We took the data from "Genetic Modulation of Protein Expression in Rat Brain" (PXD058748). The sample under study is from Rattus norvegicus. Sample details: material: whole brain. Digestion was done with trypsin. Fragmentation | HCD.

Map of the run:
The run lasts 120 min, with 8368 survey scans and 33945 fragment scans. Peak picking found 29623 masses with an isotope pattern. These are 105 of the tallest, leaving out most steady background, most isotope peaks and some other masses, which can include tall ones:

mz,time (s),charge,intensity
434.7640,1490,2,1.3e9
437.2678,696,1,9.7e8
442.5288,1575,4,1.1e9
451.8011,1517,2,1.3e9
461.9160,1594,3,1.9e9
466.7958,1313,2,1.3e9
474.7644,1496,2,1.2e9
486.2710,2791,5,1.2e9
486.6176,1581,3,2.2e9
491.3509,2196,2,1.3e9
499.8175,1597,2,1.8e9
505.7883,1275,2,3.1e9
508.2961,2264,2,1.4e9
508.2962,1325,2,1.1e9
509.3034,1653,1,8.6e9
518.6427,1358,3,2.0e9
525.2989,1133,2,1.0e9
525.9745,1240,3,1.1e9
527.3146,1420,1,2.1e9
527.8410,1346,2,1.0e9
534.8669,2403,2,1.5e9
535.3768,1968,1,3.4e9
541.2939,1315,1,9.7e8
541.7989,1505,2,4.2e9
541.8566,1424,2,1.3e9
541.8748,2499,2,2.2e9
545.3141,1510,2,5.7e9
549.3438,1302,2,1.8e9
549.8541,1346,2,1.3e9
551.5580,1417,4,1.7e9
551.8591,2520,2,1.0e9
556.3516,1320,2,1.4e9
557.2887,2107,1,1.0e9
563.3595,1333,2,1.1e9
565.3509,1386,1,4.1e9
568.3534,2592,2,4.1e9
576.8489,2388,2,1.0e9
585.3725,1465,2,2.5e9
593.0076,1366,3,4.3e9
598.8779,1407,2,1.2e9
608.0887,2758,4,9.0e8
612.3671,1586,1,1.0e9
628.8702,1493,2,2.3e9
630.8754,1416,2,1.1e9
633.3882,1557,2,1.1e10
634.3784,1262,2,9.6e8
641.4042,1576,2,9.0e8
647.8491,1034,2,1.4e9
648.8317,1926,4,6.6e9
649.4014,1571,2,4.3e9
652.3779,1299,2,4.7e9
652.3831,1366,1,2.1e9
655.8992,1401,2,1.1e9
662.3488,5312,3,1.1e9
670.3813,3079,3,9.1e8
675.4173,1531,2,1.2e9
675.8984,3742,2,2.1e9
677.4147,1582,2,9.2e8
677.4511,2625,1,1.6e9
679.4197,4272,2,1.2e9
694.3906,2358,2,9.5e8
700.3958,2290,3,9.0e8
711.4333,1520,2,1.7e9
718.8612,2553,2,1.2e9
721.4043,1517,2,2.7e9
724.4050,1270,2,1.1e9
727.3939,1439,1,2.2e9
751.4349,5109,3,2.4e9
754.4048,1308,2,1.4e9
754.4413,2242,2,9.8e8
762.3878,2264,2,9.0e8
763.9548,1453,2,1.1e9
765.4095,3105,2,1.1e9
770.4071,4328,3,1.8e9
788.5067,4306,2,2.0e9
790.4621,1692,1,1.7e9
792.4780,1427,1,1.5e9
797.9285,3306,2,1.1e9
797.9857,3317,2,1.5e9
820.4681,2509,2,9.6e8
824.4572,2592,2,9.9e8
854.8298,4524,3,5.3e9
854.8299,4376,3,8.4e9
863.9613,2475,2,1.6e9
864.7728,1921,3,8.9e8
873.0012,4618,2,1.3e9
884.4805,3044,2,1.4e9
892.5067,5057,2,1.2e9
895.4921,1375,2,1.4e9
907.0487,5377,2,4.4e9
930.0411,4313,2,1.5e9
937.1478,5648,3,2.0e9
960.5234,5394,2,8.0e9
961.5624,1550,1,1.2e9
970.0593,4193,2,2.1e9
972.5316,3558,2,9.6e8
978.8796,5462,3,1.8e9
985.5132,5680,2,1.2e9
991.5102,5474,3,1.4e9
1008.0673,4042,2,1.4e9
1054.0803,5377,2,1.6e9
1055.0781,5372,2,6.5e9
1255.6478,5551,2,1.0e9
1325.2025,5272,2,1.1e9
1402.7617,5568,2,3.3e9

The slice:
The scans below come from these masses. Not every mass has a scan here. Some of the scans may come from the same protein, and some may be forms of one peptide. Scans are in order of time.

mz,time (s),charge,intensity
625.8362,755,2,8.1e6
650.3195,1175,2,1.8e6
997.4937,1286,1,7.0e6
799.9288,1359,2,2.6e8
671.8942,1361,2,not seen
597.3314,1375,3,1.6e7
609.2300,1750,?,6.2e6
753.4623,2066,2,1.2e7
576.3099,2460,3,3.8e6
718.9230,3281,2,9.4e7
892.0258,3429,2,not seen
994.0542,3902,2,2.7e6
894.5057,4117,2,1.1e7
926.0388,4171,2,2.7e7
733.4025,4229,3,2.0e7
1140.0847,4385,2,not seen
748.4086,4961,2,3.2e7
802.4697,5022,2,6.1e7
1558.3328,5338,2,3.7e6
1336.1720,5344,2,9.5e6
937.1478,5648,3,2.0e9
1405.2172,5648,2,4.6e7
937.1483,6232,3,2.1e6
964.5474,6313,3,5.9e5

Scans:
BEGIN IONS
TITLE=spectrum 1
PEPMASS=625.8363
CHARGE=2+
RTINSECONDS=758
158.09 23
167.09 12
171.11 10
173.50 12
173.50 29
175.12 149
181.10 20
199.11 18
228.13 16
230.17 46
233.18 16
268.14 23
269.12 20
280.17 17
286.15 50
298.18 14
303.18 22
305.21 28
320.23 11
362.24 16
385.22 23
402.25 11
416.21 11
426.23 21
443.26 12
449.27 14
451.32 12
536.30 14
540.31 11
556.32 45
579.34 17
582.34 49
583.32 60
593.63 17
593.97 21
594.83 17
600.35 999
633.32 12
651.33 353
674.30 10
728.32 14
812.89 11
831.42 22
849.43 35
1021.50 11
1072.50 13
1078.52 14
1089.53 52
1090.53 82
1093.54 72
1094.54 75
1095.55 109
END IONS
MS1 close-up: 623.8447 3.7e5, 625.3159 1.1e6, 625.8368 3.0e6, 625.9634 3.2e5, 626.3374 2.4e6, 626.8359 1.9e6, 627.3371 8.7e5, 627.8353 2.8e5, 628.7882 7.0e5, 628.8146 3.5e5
Sequence: [+304.2071]-GSSDPTVQR
Certainty: firm, 99%
Protein: C-type lectin domain containing 16A (Clec16a, A0A8I5ZW56)
Fragment annotation: {"175.12": "y1+", "303.18": "y2+", "402.25": "y3+", "600.35": "y5+", "362.24": "b1+", "449.27": "b2+", "536.30": "b3+", "651.33": "b4+", "849.43": "b6+", "158.09": "y1-NH3+", "286.15": "y2-NH3+", "385.22": "y3-NH3+", "582.34": "y5-H2O+", "583.32": "y5-NH3+", "633.32": "b4-H2O+", "831.42": "b6-H2O+", "171.11": "int(PT-CO)", "181.10": "int(PT-H2O)", "199.11": "int(PT)", "228.13": "int(VQ)", "280.17": "int(PTV-H2O)", "298.18": "int(PTV)", "426.23": "int(PTVQ)", "305.21": "whole tag"}

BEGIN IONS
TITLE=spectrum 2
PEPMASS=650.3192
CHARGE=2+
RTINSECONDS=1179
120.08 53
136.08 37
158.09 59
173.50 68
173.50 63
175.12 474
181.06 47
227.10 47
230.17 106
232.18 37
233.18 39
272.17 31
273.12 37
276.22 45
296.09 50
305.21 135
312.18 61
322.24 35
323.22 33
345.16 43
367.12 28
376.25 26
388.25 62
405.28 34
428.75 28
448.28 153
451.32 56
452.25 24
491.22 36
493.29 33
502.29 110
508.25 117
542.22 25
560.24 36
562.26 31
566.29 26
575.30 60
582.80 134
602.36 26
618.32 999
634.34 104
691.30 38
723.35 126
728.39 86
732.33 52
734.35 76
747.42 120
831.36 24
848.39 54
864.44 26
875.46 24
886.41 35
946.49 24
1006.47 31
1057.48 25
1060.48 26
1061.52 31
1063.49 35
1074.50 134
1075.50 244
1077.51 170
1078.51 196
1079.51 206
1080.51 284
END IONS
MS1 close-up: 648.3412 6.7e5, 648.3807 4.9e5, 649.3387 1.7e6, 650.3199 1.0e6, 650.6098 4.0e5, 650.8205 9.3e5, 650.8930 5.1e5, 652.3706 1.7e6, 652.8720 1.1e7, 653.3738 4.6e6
Sequence: [+304.2071]-M[+15.9949]NPEFADR
Certainty: firm, 98%
Protein: ERC protein 2 (Erc2, Q8K3M6)
Fragment annotation: {"175.12": "y1+", "508.25": "y4+", "734.35": "y6+", "848.39": "y7+", "452.25": "b1+", "566.29": "b2+", "158.09": "y1-NH3+", "273.12": "y2-NH3+", "491.22": "y4-NH3+", "831.36": "y7-NH3+", "502.29": "b2-CH4SO+", "728.39": "b4-CH4SO+", "875.46": "b5-CH4SO+", "946.49": "b6-CH4SO+", "1061.52": "b7-CH4SO+", "618.32": "precursor-CH4SO++", "120.08": "immonium F", "305.21": "whole tag"}

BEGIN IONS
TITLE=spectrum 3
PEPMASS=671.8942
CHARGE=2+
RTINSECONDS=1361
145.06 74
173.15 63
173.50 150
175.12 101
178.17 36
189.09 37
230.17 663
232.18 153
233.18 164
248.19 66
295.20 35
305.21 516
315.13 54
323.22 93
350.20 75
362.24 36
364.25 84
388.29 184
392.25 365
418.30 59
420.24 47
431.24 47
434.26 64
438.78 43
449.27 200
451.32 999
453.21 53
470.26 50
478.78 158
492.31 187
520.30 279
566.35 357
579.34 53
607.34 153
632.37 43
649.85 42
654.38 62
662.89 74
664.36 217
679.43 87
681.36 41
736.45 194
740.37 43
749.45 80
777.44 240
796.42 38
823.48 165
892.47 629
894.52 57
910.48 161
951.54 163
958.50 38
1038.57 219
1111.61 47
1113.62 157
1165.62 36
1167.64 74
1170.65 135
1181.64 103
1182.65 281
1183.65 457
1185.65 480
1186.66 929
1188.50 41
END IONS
Sequence: [+304.2071]-SGASGLDK[+304.2071]
Certainty: firm, 99%
Protein: Claudin (Cldn9, Q5PPJ3)
Fragment annotation: {"451.32": "y1+", "566.35": "y2+", "679.43": "y3+", "736.45": "y4+", "823.48": "y5+", "894.52": "y6+", "951.54": "y7+", "392.25": "b1+", "449.27": "b2+", "520.30": "b3+", "607.34": "b4+", "664.36": "b5+", "777.44": "b6+", "892.47": "b7+", "364.25": "a1+", "492.31": "a3+", "579.34": "a4+", "749.45": "a6+", "662.89": "precursor-H2O++", "145.06": "int(SG)", "305.21": "whole tag"}

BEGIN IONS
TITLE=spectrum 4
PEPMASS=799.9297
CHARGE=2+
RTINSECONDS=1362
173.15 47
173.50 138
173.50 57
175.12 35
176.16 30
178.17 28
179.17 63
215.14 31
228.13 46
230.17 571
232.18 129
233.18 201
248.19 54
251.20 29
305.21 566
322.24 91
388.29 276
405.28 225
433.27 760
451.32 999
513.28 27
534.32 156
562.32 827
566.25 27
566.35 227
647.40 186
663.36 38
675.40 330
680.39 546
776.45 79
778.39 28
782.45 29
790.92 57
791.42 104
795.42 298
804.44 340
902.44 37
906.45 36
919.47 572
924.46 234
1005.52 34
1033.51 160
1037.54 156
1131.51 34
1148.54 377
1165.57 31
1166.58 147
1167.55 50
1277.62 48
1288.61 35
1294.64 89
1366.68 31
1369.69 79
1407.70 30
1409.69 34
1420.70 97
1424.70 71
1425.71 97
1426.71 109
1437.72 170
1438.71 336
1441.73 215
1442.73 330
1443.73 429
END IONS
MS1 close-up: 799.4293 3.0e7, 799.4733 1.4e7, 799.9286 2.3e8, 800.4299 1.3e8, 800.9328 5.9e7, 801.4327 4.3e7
Sequence: [+304.2071]-QELEDNDK[+304.2071]
Certainty: firm, 99%
Protein: Ankyrin 2 (Ank2, A0A0G2KAS9)
Fragment annotation: {"451.32": "y1+", "566.35": "y2+", "680.39": "y3+", "795.42": "y4+", "924.46": "y5+", "1037.54": "y6+", "1166.58": "y7+", "433.27": "b1+", "562.32": "b2+", "675.40": "b3+", "804.44": "b4+", "919.47": "b5+", "1033.51": "b6+", "1148.54": "b7+", "663.36": "y3-NH3+", "778.39": "y4-NH3+", "906.45": "y5-H2O+", "902.44": "b5-NH3+", "1131.51": "b7-NH3+", "405.28": "a1+", "534.32": "a2+", "647.40": "a3+", "776.45": "a4+", "1005.52": "a6+", "790.92": "precursor-H2O++", "791.42": "precursor-NH3++", "305.21": "whole tag"}

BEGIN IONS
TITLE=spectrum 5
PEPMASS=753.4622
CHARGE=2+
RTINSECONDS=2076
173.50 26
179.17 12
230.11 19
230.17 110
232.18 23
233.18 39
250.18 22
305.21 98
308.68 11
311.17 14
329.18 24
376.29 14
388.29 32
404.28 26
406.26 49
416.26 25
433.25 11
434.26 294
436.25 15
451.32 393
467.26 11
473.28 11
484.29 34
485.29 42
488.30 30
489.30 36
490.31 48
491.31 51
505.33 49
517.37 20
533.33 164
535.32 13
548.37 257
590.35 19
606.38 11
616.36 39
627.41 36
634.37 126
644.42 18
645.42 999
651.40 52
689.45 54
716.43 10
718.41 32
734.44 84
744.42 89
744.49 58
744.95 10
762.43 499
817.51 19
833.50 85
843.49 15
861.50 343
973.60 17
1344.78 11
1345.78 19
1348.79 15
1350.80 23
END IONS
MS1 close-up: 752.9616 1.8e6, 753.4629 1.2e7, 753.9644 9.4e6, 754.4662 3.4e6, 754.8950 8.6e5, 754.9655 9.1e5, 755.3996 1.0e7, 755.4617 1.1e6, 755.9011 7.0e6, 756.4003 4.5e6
Sequence: [+304.2071]-EVTQVPPK[+304.2071]
Certainty: firm, 99%
Protein: Ankyrin 2 (Ank2, A0A0G2KAS9)
Fragment annotation: {"451.32": "y1+", "548.37": "y2+", "645.42": "y3+", "744.49": "y4+", "973.60": "y6+", "434.26": "b1+", "533.33": "b2+", "634.37": "b3+", "762.43": "b4+", "861.50": "b5+", "627.41": "y3-H2O+", "616.36": "b3-H2O+", "744.42": "b4-H2O+", "843.49": "b5-H2O+", "406.26": "a1+", "505.33": "a2+", "606.38": "a3+", "734.44": "a4+", "833.50": "a5+", "744.95": "precursor-NH3++", "230.11": "int(TQ)", "311.17": "int(VTQ-H2O)", "329.18": "int(VTQ)", "305.21": "whole tag"}

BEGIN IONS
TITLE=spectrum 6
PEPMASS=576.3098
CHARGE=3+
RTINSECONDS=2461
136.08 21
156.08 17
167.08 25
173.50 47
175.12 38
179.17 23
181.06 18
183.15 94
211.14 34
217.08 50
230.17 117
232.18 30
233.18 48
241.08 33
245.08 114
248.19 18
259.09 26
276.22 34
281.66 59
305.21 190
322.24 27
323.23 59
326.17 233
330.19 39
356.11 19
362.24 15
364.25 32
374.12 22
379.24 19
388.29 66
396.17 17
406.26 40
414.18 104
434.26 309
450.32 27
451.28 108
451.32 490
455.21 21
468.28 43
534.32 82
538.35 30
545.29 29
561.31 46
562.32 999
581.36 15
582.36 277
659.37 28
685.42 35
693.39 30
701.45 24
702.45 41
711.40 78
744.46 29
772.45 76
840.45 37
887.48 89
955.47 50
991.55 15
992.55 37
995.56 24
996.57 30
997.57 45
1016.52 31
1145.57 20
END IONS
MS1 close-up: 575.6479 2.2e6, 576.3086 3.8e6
Sequence: [+304.2071]-EQPLDEEMK[+304.2071]
Certainty: firm, 99%
Protein: Sodium/potassium-transporting ATPase subunit alpha-3 (Atp1a3, P06687)
Fragment annotation: {"451.32": "y1+", "582.36": "y2+", "711.40": "y3+", "840.45": "y4+", "955.47": "y5+", "434.26": "b1+", "562.32": "b2+", "659.37": "b3+", "772.45": "b4+", "887.48": "b5+", "1016.52": "b6+", "1145.57": "b7+", "693.39": "y3-H2O+", "545.29": "b2-NH3+", "406.26": "a1+", "534.32": "a2+", "744.46": "a4+", "183.15": "int(PL-CO)", "211.14": "int(PL)", "217.08": "int(DE-CO)", "241.08": "int(EE-H2O)", "245.08": "int(DE)", "259.09": "int(EE)", "326.17": "int(PLD)", "356.11": "int(DEE-H2O)", "374.12": "int(DEE)", "455.21": "int(PLDE)", "305.21": "whole tag"}

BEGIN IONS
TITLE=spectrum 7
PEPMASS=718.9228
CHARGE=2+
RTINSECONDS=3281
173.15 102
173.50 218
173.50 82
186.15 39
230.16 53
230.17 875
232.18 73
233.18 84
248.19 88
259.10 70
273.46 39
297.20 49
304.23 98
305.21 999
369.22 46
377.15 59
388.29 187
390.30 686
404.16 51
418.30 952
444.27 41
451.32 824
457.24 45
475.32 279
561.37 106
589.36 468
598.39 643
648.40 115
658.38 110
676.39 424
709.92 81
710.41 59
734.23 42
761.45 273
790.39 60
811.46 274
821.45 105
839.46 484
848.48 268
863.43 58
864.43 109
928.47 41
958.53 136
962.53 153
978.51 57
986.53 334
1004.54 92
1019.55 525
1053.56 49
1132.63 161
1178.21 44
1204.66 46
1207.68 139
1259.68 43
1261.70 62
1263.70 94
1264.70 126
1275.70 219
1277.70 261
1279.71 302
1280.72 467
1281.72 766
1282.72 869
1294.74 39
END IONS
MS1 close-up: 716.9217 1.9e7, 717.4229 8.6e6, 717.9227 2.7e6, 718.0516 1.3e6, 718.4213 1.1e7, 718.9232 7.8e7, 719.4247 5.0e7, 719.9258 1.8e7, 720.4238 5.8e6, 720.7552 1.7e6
Sequence: [+304.2071]-IGNSYFK[+304.2071]
Certainty: firm, 99%
Protein: Stress-induced-phosphoprotein 1 (Stip1, O35814)
Fragment annotation: {"451.32": "y1+", "598.39": "y2+", "761.45": "y3+", "848.48": "y4+", "962.53": "y5+", "1019.55": "y6+", "418.30": "b1+", "475.32": "b2+", "589.36": "b3+", "676.39": "b4+", "839.46": "b5+", "986.53": "b6+", "658.38": "b4-H2O+", "821.45": "b5-H2O+", "390.30": "a1+", "561.37": "a3+", "648.40": "a4+", "811.46": "a5+", "958.53": "a6+", "709.92": "precursor-H2O++", "710.41": "precursor-NH3++", "259.10": "int(GNS)", "305.21": "whole tag"}

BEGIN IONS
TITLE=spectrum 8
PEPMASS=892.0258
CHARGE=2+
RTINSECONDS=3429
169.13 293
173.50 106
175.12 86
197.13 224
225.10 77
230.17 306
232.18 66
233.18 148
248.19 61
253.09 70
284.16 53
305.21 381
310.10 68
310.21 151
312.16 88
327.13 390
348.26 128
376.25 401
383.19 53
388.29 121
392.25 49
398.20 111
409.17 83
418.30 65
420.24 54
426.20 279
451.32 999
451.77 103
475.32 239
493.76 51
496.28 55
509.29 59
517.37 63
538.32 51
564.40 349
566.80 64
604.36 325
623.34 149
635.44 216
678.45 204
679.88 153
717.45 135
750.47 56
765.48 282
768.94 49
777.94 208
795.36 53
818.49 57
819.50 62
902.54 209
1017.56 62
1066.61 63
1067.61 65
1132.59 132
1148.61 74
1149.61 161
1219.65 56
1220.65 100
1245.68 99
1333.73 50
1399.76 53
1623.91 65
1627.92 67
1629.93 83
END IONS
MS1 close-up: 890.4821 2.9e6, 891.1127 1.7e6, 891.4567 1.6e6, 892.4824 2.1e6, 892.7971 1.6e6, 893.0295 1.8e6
Sequence: [+304.2071]-AVELTTNDAIK[+304.2071]
Certainty: firm, 99%
Protein: Methionine synthase reductase (Mtrr, Q498R1)
Fragment annotation: {"451.32": "y1+", "564.40": "y2+", "635.44": "y3+", "750.47": "y4+", "1066.61": "y7+", "376.25": "b1+", "475.32": "b2+", "604.36": "b3+", "717.45": "b4+", "818.49": "b5+", "1148.61": "b8+", "1219.65": "b9+", "348.26": "a1+", "305.21": "whole tag", "1067.61": "y7+ M+1"}

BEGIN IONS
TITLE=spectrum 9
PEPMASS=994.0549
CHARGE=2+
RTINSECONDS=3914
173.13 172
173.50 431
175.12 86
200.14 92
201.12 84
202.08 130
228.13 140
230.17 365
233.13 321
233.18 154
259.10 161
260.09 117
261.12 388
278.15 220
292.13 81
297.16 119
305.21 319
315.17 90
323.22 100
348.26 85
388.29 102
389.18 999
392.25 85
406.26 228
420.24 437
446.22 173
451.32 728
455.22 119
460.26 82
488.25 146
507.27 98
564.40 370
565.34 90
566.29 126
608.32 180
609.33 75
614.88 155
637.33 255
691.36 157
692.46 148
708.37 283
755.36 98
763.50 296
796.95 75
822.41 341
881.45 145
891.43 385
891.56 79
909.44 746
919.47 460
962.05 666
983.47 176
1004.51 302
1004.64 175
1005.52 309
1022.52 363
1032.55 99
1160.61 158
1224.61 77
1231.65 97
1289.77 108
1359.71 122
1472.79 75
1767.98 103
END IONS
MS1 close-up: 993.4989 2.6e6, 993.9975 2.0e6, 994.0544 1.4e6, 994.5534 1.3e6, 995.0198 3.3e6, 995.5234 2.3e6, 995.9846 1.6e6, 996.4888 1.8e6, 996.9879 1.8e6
Sequence: [+304.2071]-DSTM[+15.9949]LDLQAQLK[+304.2071]
Certainty: firm, 99%
Protein: ERC protein 2 (Erc2, Q8K3M6)
Fragment annotation: {"451.32": "y1+", "564.40": "y2+", "692.46": "y3+", "763.50": "y4+", "891.56": "y5+", "1004.64": "y6+", "420.24": "b1+", "507.27": "b2+", "608.32": "b3+", "755.36": "b4+", "983.47": "b6+", "1224.61": "b8+", "691.36": "b4-CH4SO+", "919.47": "b6-CH4SO+", "1032.55": "b7-CH4SO+", "1160.61": "b8-CH4SO+", "1231.65": "b9-CH4SO+", "1359.71": "b10-CH4SO+", "1472.79": "b11-CH4SO+", "392.25": "a1+", "962.05": "precursor-CH4SO++", "305.21": "whole tag"}

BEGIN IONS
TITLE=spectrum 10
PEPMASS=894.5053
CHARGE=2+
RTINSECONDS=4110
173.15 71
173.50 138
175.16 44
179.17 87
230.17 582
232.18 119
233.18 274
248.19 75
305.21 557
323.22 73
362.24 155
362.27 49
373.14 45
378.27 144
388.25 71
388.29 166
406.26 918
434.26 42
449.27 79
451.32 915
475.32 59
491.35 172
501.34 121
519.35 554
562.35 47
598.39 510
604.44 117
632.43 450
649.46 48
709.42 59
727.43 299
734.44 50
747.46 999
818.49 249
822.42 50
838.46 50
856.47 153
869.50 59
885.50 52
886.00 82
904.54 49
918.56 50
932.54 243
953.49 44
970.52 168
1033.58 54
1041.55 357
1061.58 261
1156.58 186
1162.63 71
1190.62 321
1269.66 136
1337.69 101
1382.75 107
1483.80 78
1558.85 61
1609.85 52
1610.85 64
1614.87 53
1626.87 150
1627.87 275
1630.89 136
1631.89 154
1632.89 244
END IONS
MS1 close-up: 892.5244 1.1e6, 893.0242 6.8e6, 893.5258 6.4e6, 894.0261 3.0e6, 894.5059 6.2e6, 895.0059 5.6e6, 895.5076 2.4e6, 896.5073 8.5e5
Sequence: [+304.2071]-TLLDANEEFK[+304.2071]
Certainty: firm, 99%
Protein: Vesicle transport protein SEC20 (Bnip1, Q8VHI8)
Fragment annotation: {"451.32": "y1+", "598.39": "y2+", "727.43": "y3+", "856.47": "y4+", "970.52": "y5+", "1041.55": "y6+", "1156.58": "y7+", "1269.66": "y8+", "1382.75": "y9+", "406.26": "b1+", "519.35": "b2+", "632.43": "b3+", "747.46": "b4+", "818.49": "b5+", "932.54": "b6+", "1061.58": "b7+", "1190.62": "b8+", "1337.69": "b9+", "709.42": "y3-H2O+", "838.46": "y4-H2O+", "953.49": "y5-NH3+", "501.34": "b2-H2O+", "378.27": "a1+", "491.35": "a2+", "604.44": "a3+", "904.54": "a6+", "1033.58": "a7+", "1162.63": "a8+", "885.50": "precursor-H2O++", "886.00": "precursor-NH3++", "373.14": "int(NEE)", "305.21": "whole tag"}

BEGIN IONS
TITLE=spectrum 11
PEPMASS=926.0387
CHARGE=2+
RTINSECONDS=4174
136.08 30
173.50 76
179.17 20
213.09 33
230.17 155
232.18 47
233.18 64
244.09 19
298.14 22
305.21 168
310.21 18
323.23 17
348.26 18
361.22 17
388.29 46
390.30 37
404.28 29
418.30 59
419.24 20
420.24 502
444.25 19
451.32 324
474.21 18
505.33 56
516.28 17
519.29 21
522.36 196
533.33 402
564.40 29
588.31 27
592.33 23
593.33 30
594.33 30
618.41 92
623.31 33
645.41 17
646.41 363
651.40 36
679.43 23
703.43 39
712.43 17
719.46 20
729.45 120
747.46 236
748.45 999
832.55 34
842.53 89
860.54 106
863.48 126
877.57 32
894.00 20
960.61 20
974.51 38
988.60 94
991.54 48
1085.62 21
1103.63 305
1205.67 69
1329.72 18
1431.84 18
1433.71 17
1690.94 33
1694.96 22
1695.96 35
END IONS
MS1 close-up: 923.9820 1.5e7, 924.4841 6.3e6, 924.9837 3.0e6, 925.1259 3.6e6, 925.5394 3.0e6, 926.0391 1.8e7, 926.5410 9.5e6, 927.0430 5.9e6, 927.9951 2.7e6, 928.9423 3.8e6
Sequence: [+304.2071]-DLITLQDPEAK[+304.2071]
Certainty: firm, 99%
Protein: NADH-cytochrome b5 reductase 2 (Cyb5r2, Q6AY12)
Fragment annotation: {"451.32": "y1+", "522.36": "y2+", "651.40": "y3+", "748.45": "y4+", "863.48": "y5+", "991.54": "y6+", "1205.67": "y8+", "1431.84": "y10+", "420.24": "b1+", "533.33": "b2+", "646.41": "b3+", "747.46": "b4+", "860.54": "b5+", "988.60": "b6+", "1103.63": "b7+", "1329.72": "b9+", "974.51": "y6-NH3+", "594.33": "y8-H2O++", "729.45": "b4-H2O+", "842.53": "b5-H2O+", "1085.62": "b7-H2O+", "505.33": "a2+", "618.41": "a3+", "719.46": "a4+", "832.55": "a5+", "960.61": "a6+", "213.09": "int(DP)", "244.09": "int(QD)", "298.14": "int(PEA)", "305.21": "whole tag"}

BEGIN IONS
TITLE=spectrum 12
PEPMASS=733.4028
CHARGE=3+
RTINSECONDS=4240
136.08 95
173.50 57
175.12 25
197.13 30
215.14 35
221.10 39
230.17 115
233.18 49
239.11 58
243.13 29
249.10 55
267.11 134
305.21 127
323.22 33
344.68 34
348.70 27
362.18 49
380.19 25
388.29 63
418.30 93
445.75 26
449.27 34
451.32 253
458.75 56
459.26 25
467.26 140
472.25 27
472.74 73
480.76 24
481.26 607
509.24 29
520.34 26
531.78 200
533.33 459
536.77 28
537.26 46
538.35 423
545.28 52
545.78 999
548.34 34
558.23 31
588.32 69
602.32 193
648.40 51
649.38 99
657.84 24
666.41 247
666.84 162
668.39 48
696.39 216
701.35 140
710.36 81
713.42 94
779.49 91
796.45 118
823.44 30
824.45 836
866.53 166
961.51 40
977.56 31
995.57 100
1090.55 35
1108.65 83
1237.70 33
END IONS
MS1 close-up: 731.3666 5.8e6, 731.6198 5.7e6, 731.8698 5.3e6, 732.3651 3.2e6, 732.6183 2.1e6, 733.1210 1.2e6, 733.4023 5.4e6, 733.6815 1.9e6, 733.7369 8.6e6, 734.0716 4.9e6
Sequence: [+304.2071]-LDYQHEIESLQSK[+304.2071]
Certainty: firm, 99%
Protein: CAP-Gly domain-containing linker protein 1 (Clip1, Q9JK25)
Fragment annotation: {"451.32": "y1+", "538.35": "y2+", "666.41": "y3+", "779.49": "y4+", "866.53": "y5+", "995.57": "y6+", "1108.65": "y7+", "1237.70": "y8+", "418.30": "b1+", "533.33": "b2+", "696.39": "b3+", "824.45": "b4+", "961.51": "b5+", "481.26": "b5++", "1090.55": "b6+", "545.78": "b6++", "602.32": "b7++", "666.84": "b8++", "710.36": "b9++", "520.34": "y2-H2O+", "648.40": "y3-H2O+", "649.38": "y3-NH3+", "977.56": "y6-H2O+", "472.25": "b5-H2O++", "472.74": "b5-NH3++", "536.77": "b6-H2O++", "537.26": "b6-NH3++", "657.84": "b8-H2O++", "701.35": "b9-H2O++", "668.39": "a3+", "796.45": "a4+", "215.14": "int(EI-CO)", "239.11": "int(HE-CO)", "243.13": "int(EI)", "249.10": "int(HE-H2O)", "267.11": "int(HE)", "362.18": "int(HEI-H2O)", "380.19": "int(HEI)", "509.24": "int(HEIE)", "558.23": "int(YQHE)", "136.08": "immonium Y", "305.21": "whole tag"}

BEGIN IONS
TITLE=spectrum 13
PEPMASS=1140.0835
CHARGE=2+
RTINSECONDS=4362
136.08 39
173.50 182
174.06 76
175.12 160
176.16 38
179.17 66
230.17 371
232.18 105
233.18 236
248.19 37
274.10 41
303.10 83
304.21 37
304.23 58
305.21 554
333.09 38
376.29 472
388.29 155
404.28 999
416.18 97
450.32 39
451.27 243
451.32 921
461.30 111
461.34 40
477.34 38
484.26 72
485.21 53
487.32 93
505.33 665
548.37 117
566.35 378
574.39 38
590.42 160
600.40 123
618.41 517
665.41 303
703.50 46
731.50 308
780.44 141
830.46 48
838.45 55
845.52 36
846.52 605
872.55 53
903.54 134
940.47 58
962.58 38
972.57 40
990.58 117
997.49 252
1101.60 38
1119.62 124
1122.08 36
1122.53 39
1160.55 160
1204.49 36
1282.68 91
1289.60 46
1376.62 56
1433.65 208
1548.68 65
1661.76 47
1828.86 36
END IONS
Sequence: [+304.2071]-VTLLDGSEYGC[+57.0215]DVDK[+304.2071]
Certainty: firm, 99%
Protein: Erythrocyte membrane protein band 4.1-like 3 (Epb41l3, A6KF70)
Fragment annotation: {"451.32": "y1+", "566.35": "y2+", "665.41": "y3+", "780.44": "y4+", "940.47": "y5+", "997.49": "y6+", "1160.55": "y7+", "1289.60": "y8+", "1376.62": "y9+", "1433.65": "y10+", "1548.68": "y11+", "1661.76": "y12+", "404.28": "b1+", "505.33": "b2+", "618.41": "b3+", "731.50": "b4+", "846.52": "b5+", "903.54": "b6+", "990.58": "b7+", "1119.62": "b8+", "1282.68": "b9+", "1828.86": "b14+", "487.32": "b2-H2O+", "600.40": "b3-H2O+", "972.57": "b7-H2O+", "1101.60": "b8-H2O+", "376.29": "a1+", "477.34": "a2+", "590.42": "a3+", "703.50": "a4+", "962.58": "a7+", "274.10": "int(GSE)", "333.09": "int(GC[+57.0215]D)", "136.08": "immonium Y", "305.21": "whole tag"}

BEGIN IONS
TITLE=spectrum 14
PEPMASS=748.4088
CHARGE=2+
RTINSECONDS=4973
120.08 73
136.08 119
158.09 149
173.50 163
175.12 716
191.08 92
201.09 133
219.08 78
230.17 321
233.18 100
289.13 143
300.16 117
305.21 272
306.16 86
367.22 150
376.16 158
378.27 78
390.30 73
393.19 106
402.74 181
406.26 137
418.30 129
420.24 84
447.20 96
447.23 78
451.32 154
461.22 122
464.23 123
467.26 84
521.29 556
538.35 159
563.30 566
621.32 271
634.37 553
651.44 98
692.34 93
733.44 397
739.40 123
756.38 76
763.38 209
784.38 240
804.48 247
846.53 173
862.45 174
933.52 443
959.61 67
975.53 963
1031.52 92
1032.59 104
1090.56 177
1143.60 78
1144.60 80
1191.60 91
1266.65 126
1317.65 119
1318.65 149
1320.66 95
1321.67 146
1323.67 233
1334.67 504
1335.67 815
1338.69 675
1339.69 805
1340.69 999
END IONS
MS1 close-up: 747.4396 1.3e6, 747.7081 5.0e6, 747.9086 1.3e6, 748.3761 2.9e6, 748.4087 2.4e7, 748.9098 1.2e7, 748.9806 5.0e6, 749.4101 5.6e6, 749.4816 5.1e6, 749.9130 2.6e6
Sequence: [+304.2071]-TDLVAEVASMR
Certainty: firm, 99%
Protein: Ankyrin 2 (Ank2, A0A0G2KAS9)
Fragment annotation: {"175.12": "y1+", "306.16": "y2+", "393.19": "y3+", "464.23": "y4+", "563.30": "y5+", "692.34": "y6+", "763.38": "y7+", "862.45": "y8+", "975.53": "y9+", "1090.56": "y10+", "406.26": "b1+", "521.29": "b2+", "634.37": "b3+", "733.44": "b4+", "804.48": "b5+", "933.52": "b6+", "1032.59": "b7+", "158.09": "y1-NH3+", "289.13": "y2-NH3+", "376.16": "y3-NH3+", "447.20": "y4-NH3+", "378.27": "a1+", "739.40": "precursor-H2O++", "191.08": "int(SM-CO)", "201.09": "int(AE)", "219.08": "int(SM)", "300.16": "int(VAE)", "305.21": "whole tag"}

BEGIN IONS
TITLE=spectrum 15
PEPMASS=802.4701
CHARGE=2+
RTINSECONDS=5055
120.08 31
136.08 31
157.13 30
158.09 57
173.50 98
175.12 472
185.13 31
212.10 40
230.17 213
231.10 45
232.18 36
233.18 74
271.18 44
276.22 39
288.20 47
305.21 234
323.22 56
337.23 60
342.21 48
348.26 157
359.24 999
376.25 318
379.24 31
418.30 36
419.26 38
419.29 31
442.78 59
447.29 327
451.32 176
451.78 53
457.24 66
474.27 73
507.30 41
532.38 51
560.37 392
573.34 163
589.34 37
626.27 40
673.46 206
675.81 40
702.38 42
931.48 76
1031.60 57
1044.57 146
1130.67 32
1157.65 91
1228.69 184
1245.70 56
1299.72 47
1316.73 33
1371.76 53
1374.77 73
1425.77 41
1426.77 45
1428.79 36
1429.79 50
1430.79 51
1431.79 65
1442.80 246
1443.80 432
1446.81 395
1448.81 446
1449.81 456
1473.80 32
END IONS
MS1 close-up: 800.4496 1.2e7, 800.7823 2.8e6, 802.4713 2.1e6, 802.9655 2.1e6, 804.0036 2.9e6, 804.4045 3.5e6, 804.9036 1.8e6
Sequence: [+304.2071]-AAILQTEVDALR
Certainty: firm, 99%
Protein: ERC protein 2 (Erc2, Q8K3M6) (or a close relative)
Fragment annotation: {"175.12": "y1+", "288.20": "y2+", "359.24": "y3+", "474.27": "y4+", "573.34": "y5+", "702.38": "y6+", "931.48": "y8+", "1044.57": "y9+", "1157.65": "y10+", "1228.69": "y11+", "376.25": "b1+", "447.29": "b2+", "560.37": "b3+", "673.46": "b4+", "1031.60": "b7+", "1130.67": "b8+", "1245.70": "b9+", "1316.73": "b10+", "158.09": "y1-NH3+", "271.18": "y2-NH3+", "342.21": "y3-NH3+", "457.24": "y4-NH3+", "1299.72": "b10-NH3+", "348.26": "a1+", "419.29": "a2+", "532.38": "a3+", "157.13": "int(AI-CO)", "185.13": "int(AI)", "231.10": "int(TE)", "305.21": "whole tag"}

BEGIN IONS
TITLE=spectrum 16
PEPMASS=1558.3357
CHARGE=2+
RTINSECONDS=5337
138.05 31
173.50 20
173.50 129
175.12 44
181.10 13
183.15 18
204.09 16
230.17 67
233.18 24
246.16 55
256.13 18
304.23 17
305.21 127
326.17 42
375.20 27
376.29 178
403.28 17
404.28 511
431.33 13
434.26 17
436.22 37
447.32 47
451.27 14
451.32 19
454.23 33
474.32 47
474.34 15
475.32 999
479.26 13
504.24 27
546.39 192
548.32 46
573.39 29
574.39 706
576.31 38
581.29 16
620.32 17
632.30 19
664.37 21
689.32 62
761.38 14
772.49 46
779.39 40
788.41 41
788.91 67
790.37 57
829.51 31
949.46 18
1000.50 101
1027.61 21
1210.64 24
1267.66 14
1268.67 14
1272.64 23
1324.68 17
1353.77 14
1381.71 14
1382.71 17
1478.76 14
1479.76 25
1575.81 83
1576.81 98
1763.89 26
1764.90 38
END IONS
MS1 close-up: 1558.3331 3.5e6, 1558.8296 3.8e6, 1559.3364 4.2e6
Sequence: [+304.2071]-VAVPTGPTPLDSTPPGGGPLPLTGQEEAR
Certainty: firm, 99%
Protein: Ubiquitin carboxyl-terminal hydrolase 19 (Usp19, Q6J1Y9)
Fragment annotation: {"175.12": "y1+", "246.16": "y2+", "375.20": "y3+", "504.24": "y4+", "632.30": "y5+", "689.32": "y6+", "790.37": "y7+", "1000.50": "y9+", "1210.64": "y11+", "1267.66": "y12+", "1324.68": "y13+", "1381.71": "y14+", "1478.76": "y15+", "1575.81": "y16+", "788.41": "y16++", "1763.89": "y18+", "404.28": "b1+", "475.32": "b2+", "574.39": "b3+", "772.49": "b5+", "829.51": "b6+", "1027.61": "b8+", "376.29": "a1+", "447.32": "a2+", "546.39": "a3+", "256.13": "int(PTG)", "326.17": "int(PLD)", "454.23": "int(PTGPT)", "479.26": "int(PGGGPL)", "305.21": "whole tag", "788.91": "y16++ M+1", "1268.67": "y12+ M+1", "1382.71": "y14+ M+1", "1576.81": "y16+ M+1", "1764.90": "y18+ M+1"}

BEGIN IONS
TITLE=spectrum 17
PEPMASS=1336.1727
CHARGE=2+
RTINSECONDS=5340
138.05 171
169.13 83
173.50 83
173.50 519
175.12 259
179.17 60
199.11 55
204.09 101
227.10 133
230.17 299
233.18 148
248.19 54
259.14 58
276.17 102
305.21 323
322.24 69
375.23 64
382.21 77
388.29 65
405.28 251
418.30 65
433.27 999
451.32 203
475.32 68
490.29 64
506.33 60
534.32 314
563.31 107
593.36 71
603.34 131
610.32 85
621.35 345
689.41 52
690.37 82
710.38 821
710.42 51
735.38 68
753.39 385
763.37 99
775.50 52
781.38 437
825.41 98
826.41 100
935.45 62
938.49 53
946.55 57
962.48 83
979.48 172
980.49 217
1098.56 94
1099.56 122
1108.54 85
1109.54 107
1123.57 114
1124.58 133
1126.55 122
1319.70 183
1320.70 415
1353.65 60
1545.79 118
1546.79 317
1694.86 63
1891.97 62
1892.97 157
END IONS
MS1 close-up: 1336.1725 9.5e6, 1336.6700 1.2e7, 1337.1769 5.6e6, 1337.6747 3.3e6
Sequence: [+304.2071]-QTSC[+57.0215]PTFPEPVGQLDFSTVTR
Certainty: firm, 99%
Protein: Ankyrin 2 (Ank2, A0A0G2KAS9)
Fragment annotation: {"175.12": "y1+", "276.17": "y2+", "375.23": "y3+", "563.31": "y5+", "710.38": "y6+", "825.41": "y7+", "938.49": "y8+", "1123.57": "y10+", "1319.70": "y12+", "1545.79": "y14+", "433.27": "b1+", "534.32": "b2+", "621.35": "b3+", "781.38": "b4+", "979.48": "b6+", "1126.55": "b7+", "259.14": "y2-NH3+", "603.34": "b3-H2O+", "763.37": "b4-H2O+", "1108.54": "b7-H2O+", "405.28": "a1+", "506.33": "a2+", "593.36": "a3+", "753.39": "a4+", "1098.56": "a7+", "199.11": "int(PT)", "227.10": "int(PE)", "382.21": "int(PVGQ)", "610.32": "int(PVGQLD)", "305.21": "whole tag", "826.41": "y7+ M+1", "1099.56": "a7+ M+1", "1109.54": "b7-H2O+ M+1", "1124.58": "y10+ M+1"}

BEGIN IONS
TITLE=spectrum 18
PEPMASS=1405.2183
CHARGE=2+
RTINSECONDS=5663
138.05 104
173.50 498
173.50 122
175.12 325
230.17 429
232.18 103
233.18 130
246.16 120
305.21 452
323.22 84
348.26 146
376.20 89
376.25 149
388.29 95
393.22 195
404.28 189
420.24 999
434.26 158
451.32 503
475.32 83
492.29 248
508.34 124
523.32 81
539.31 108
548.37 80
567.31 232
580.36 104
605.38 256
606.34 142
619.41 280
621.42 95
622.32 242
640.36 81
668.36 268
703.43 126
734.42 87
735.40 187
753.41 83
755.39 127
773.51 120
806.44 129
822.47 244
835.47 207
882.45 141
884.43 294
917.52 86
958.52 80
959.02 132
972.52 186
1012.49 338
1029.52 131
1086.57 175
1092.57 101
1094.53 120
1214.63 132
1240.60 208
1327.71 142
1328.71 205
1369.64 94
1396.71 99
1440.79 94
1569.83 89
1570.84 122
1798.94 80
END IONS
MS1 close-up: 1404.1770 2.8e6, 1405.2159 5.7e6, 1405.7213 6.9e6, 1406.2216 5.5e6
Sequence: [+304.2071]-DFTSEQIDEILQNHTEIVFAR
Certainty: firm, 99%
Protein: Sodium/potassium-transporting ATPase subunit alpha-3 (Atp1a3, P06687)
Fragment annotation: {"175.12": "y1+", "246.16": "y2+", "393.22": "y3+", "492.29": "y4+", "605.38": "y5+", "734.42": "y6+", "835.47": "y7+", "972.52": "y8+", "1086.57": "y9+", "1214.63": "y10+", "1327.71": "y11+", "1440.79": "y12+", "1569.83": "y13+", "420.24": "b1+", "567.31": "b2+", "668.36": "b3+", "755.39": "b4+", "884.43": "b5+", "1012.49": "b6+", "1240.60": "b8+", "1369.64": "b9+", "376.20": "y3-NH3+", "1094.53": "b16-NH3++", "539.31": "a2+", "640.36": "a3+", "1396.71": "precursor-NH3++", "305.21": "whole tag", "1328.71": "y11+ M+1", "1570.84": "y13+ M+1"}

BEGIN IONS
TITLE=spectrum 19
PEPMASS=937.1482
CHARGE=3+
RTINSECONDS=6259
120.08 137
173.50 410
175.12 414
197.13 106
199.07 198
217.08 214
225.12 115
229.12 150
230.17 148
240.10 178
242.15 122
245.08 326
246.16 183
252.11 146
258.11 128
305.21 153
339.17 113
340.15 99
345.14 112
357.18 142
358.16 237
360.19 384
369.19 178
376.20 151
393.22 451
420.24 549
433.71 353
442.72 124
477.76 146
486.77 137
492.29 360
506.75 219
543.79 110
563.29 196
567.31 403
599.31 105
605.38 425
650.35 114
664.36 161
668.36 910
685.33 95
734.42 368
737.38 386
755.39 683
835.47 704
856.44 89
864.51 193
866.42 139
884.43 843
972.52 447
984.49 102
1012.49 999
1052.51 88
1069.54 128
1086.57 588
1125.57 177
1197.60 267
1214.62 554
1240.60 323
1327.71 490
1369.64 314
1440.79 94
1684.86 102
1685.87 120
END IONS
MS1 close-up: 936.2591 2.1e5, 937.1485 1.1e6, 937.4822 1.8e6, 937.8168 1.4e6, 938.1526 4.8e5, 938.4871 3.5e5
The same neutral mass as scan 18, at another charge, but 10 min later. Recurring here: that scan's y5+, y6+, y7+, y8+, y9+, y10+, y11+ and y12+.
Sequence: [+304.2071]-DFTSEQIDEILQNHTEIVFAR
Certainty: firm, 99%
Protein: Sodium/potassium-transporting ATPase subunit alpha-3 (Atp1a3, P06687)
Fragment annotation: {"175.12": "y1+", "246.16": "y2+", "393.22": "y3+", "492.29": "y4+", "605.38": "y5+", "734.42": "y6+", "835.47": "y7+", "972.52": "y8+", "486.77": "y8++", "1086.57": "y9+", "543.79": "y9++", "1214.62": "y10+", "1327.71": "y11+", "664.36": "y11++", "1440.79": "y12+", "1684.86": "y14+", "420.24": "b1+", "567.31": "b2+", "668.36": "b3+", "755.39": "b4+", "884.43": "b5+", "1012.49": "b6+", "1125.57": "b7+", "1240.60": "b8+", "1369.64": "b9+", "376.20": "y3-NH3+", "477.76": "y8-H2O++", "1069.54": "y9-NH3+", "1197.60": "y10-NH3+", "599.31": "y10-NH3++", "650.35": "b3-H2O+", "737.38": "b4-H2O+", "866.42": "b5-H2O+", "856.44": "a5+", "984.49": "a6+", "199.07": "int(SE-H2O)", "217.08": "int(SE)", "229.12": "int(ID)", "240.10": "int(EQ-H2O)", "242.15": "int(QI)", "245.08": "int(DE)", "252.11": "int(NH)", "258.11": "int(EQ)", "340.15": "int(IDE-H2O)", "345.14": "int(SEQ)", "357.18": "int(QID)", "358.16": "int(IDE)", "120.08": "immonium F", "305.21": "whole tag", "1685.87": "y14+ M+1"}

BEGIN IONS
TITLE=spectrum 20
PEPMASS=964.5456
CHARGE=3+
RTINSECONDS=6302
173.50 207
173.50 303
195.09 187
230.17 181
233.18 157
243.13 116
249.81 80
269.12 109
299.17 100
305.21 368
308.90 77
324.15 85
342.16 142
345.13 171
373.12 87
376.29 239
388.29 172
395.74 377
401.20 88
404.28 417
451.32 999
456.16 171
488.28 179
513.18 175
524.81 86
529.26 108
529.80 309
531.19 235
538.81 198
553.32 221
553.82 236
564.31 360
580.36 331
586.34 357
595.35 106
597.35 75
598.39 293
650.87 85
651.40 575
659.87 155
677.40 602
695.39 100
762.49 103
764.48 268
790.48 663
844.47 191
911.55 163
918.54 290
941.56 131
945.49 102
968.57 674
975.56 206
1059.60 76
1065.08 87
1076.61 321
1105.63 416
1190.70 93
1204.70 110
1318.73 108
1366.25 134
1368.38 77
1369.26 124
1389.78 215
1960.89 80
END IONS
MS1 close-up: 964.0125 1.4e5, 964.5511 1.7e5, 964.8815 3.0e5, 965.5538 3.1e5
Sequence: [+304.2071]-VC[+57.0215]LIQGTIEALNAVHGFIAEK[+304.2071]
Certainty: firm, 99%
Protein: RNA-binding protein Nova-1 (Nova1, Q80WA4)
Fragment annotation: {"451.32": "y1+", "580.36": "y2+", "651.40": "y3+", "764.48": "y4+", "911.55": "y5+", "968.57": "y6+", "1105.63": "y7+", "553.32": "y7++", "1204.70": "y8+", "695.39": "y10++", "404.28": "b1+", "564.31": "b2+", "677.40": "b3+", "790.48": "b4+", "918.54": "b5+", "975.56": "b6+", "1076.61": "b7+", "1318.73": "b9+", "1389.78": "b10+", "376.29": "a1+", "762.49": "a4+", "195.09": "int(HG)", "243.13": "int(IE)", "299.17": "int(IQG)", "342.16": "int(HGF)", "401.20": "int(GTIE)", "305.21": "whole tag", "553.82": "y7++ M+1"}

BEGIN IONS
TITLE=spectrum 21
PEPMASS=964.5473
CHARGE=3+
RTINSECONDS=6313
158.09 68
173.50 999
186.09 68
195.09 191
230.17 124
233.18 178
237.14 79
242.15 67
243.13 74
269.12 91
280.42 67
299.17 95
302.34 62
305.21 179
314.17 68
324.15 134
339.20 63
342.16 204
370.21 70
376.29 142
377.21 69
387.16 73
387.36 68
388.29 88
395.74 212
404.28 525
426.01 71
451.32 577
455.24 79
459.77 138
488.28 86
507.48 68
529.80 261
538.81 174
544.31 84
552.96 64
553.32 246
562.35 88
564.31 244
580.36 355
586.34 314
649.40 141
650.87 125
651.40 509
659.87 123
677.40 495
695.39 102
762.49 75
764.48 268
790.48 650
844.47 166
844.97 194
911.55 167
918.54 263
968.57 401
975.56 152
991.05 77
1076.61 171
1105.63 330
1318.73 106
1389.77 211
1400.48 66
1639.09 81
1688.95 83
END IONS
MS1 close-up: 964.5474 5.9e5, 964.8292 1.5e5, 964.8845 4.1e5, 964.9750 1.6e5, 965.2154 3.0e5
Same precursor as scan 20 and at about the same time. Recurring here: scan 20's y2+, y3+, y4+, y5+, y6+, y7+, y7++ and y10++.
Sequence: [+304.2071]-VC[+57.0215]LIQGTIEALNAVHGFIAEK[+304.2071]
Certainty: firm, 99%
Protein: RNA-binding protein Nova-1 (Nova1, Q80WA4)
Fragment annotation: {"451.32": "y1+", "580.36": "y2+", "651.40": "y3+", "764.48": "y4+", "911.55": "y5+", "968.57": "y6+", "1105.63": "y7+", "553.32": "y7++", "695.39": "y10++", "404.28": "b1+", "564.31": "b2+", "677.40": "b3+", "790.48": "b4+", "918.54": "b5+", "975.56": "b6+", "1076.61": "b7+", "1318.73": "b9+", "1389.77": "b10+", "991.05": "b16++", "562.35": "y2-H2O+", "544.31": "y7-H2O++", "376.29": "a1+", "649.40": "a3+", "762.49": "a4+", "158.09": "int(QG-CO)", "186.09": "int(QG)", "195.09": "int(HG)", "237.14": "int(VH)", "242.15": "int(IQ)", "243.13": "int(IE)", "299.17": "int(IQG)", "314.17": "int(IEA)", "342.16": "int(HGF)", "370.21": "int(ALNA)", "455.24": "int(HGFI)", "305.21": "whole tag"}

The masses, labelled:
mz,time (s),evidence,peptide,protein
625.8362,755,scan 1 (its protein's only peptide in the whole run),[+304.2071]-GSSDPTVQR,Clec16a (rests on one peptide)
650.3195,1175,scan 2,[+304.2071]-M[+15.9949]NPEFADR,Erc2
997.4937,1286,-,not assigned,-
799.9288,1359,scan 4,[+304.2071]-QELEDNDK[+304.2071],Ank2
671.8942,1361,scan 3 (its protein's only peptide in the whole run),[+304.2071]-SGASGLDK[+304.2071],Cldn9 (rests on one peptide)
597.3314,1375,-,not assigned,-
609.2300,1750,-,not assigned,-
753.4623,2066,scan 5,[+304.2071]-EVTQVPPK[+304.2071],Ank2
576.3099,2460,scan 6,[+304.2071]-EQPLDEEMK[+304.2071],Atp1a3
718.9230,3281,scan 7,[+304.2071]-IGNSYFK[+304.2071],Stip1
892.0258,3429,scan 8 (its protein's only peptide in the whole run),[+304.2071]-AVELTTNDAIK[+304.2071],Mtrr (rests on one peptide)
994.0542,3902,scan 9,[+304.2071]-DSTM[+15.9949]LDLQAQLK[+304.2071],Erc2
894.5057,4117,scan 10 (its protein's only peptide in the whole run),[+304.2071]-TLLDANEEFK[+304.2071],Bnip1 (rests on one peptide)
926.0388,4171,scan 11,[+304.2071]-DLITLQDPEAK[+304.2071],Cyb5r2
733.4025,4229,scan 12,[+304.2071]-LDYQHEIESLQSK[+304.2071],Clip1
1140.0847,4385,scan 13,[+304.2071]-VTLLDGSEYGC[+57.0215]DVDK[+304.2071],Epb41l3
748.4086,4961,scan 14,[+304.2071]-TDLVAEVASMR,Ank2
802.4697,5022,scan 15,[+304.2071]-AAILQTEVDALR,Erc2 (or a close relative)
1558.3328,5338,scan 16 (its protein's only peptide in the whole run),[+304.2071]-VAVPTGPTPLDSTPPGGGPLPLTGQEEAR,Usp19 (rests on one peptide)
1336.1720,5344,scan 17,[+304.2071]-QTSC[+57.0215]PTFPEPVGQLDFSTVTR,Ank2
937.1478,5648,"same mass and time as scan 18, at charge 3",[+304.2071]-DFTSEQIDEILQNHTEIVFAR,Atp1a3
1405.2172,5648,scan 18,[+304.2071]-DFTSEQIDEILQNHTEIVFAR,Atp1a3
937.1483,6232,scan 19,[+304.2071]-DFTSEQIDEILQNHTEIVFAR,Atp1a3
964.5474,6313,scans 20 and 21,[+304.2071]-VC[+57.0215]LIQGTIEALNAVHGFIAEK[+304.2071],Nova1

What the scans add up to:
- Scans 2, 9 and 15: 3 peptides of ERC protein 2 (Erc2, Q8K3M6). These scans cover residues 144-155, 485-496 and 697-704 of its 957 residues. 1 of the peptides could also come from a close relative.
- Scans 4, 5, 14 and 17: 4 peptides of Ankyrin 2 (Ank2, A0A0G2KAS9). These scans cover residues 2159-2166, 2323-2330, 2508-2518 and 3250-3270 of its 4013 residues.
- Scans 6, 18 and 19: 2 peptides of Sodium/potassium-transporting ATPase subunit alpha-3 (Atp1a3, P06687). These scans cover residues 517-525 and 662-682 of its 1013 residues.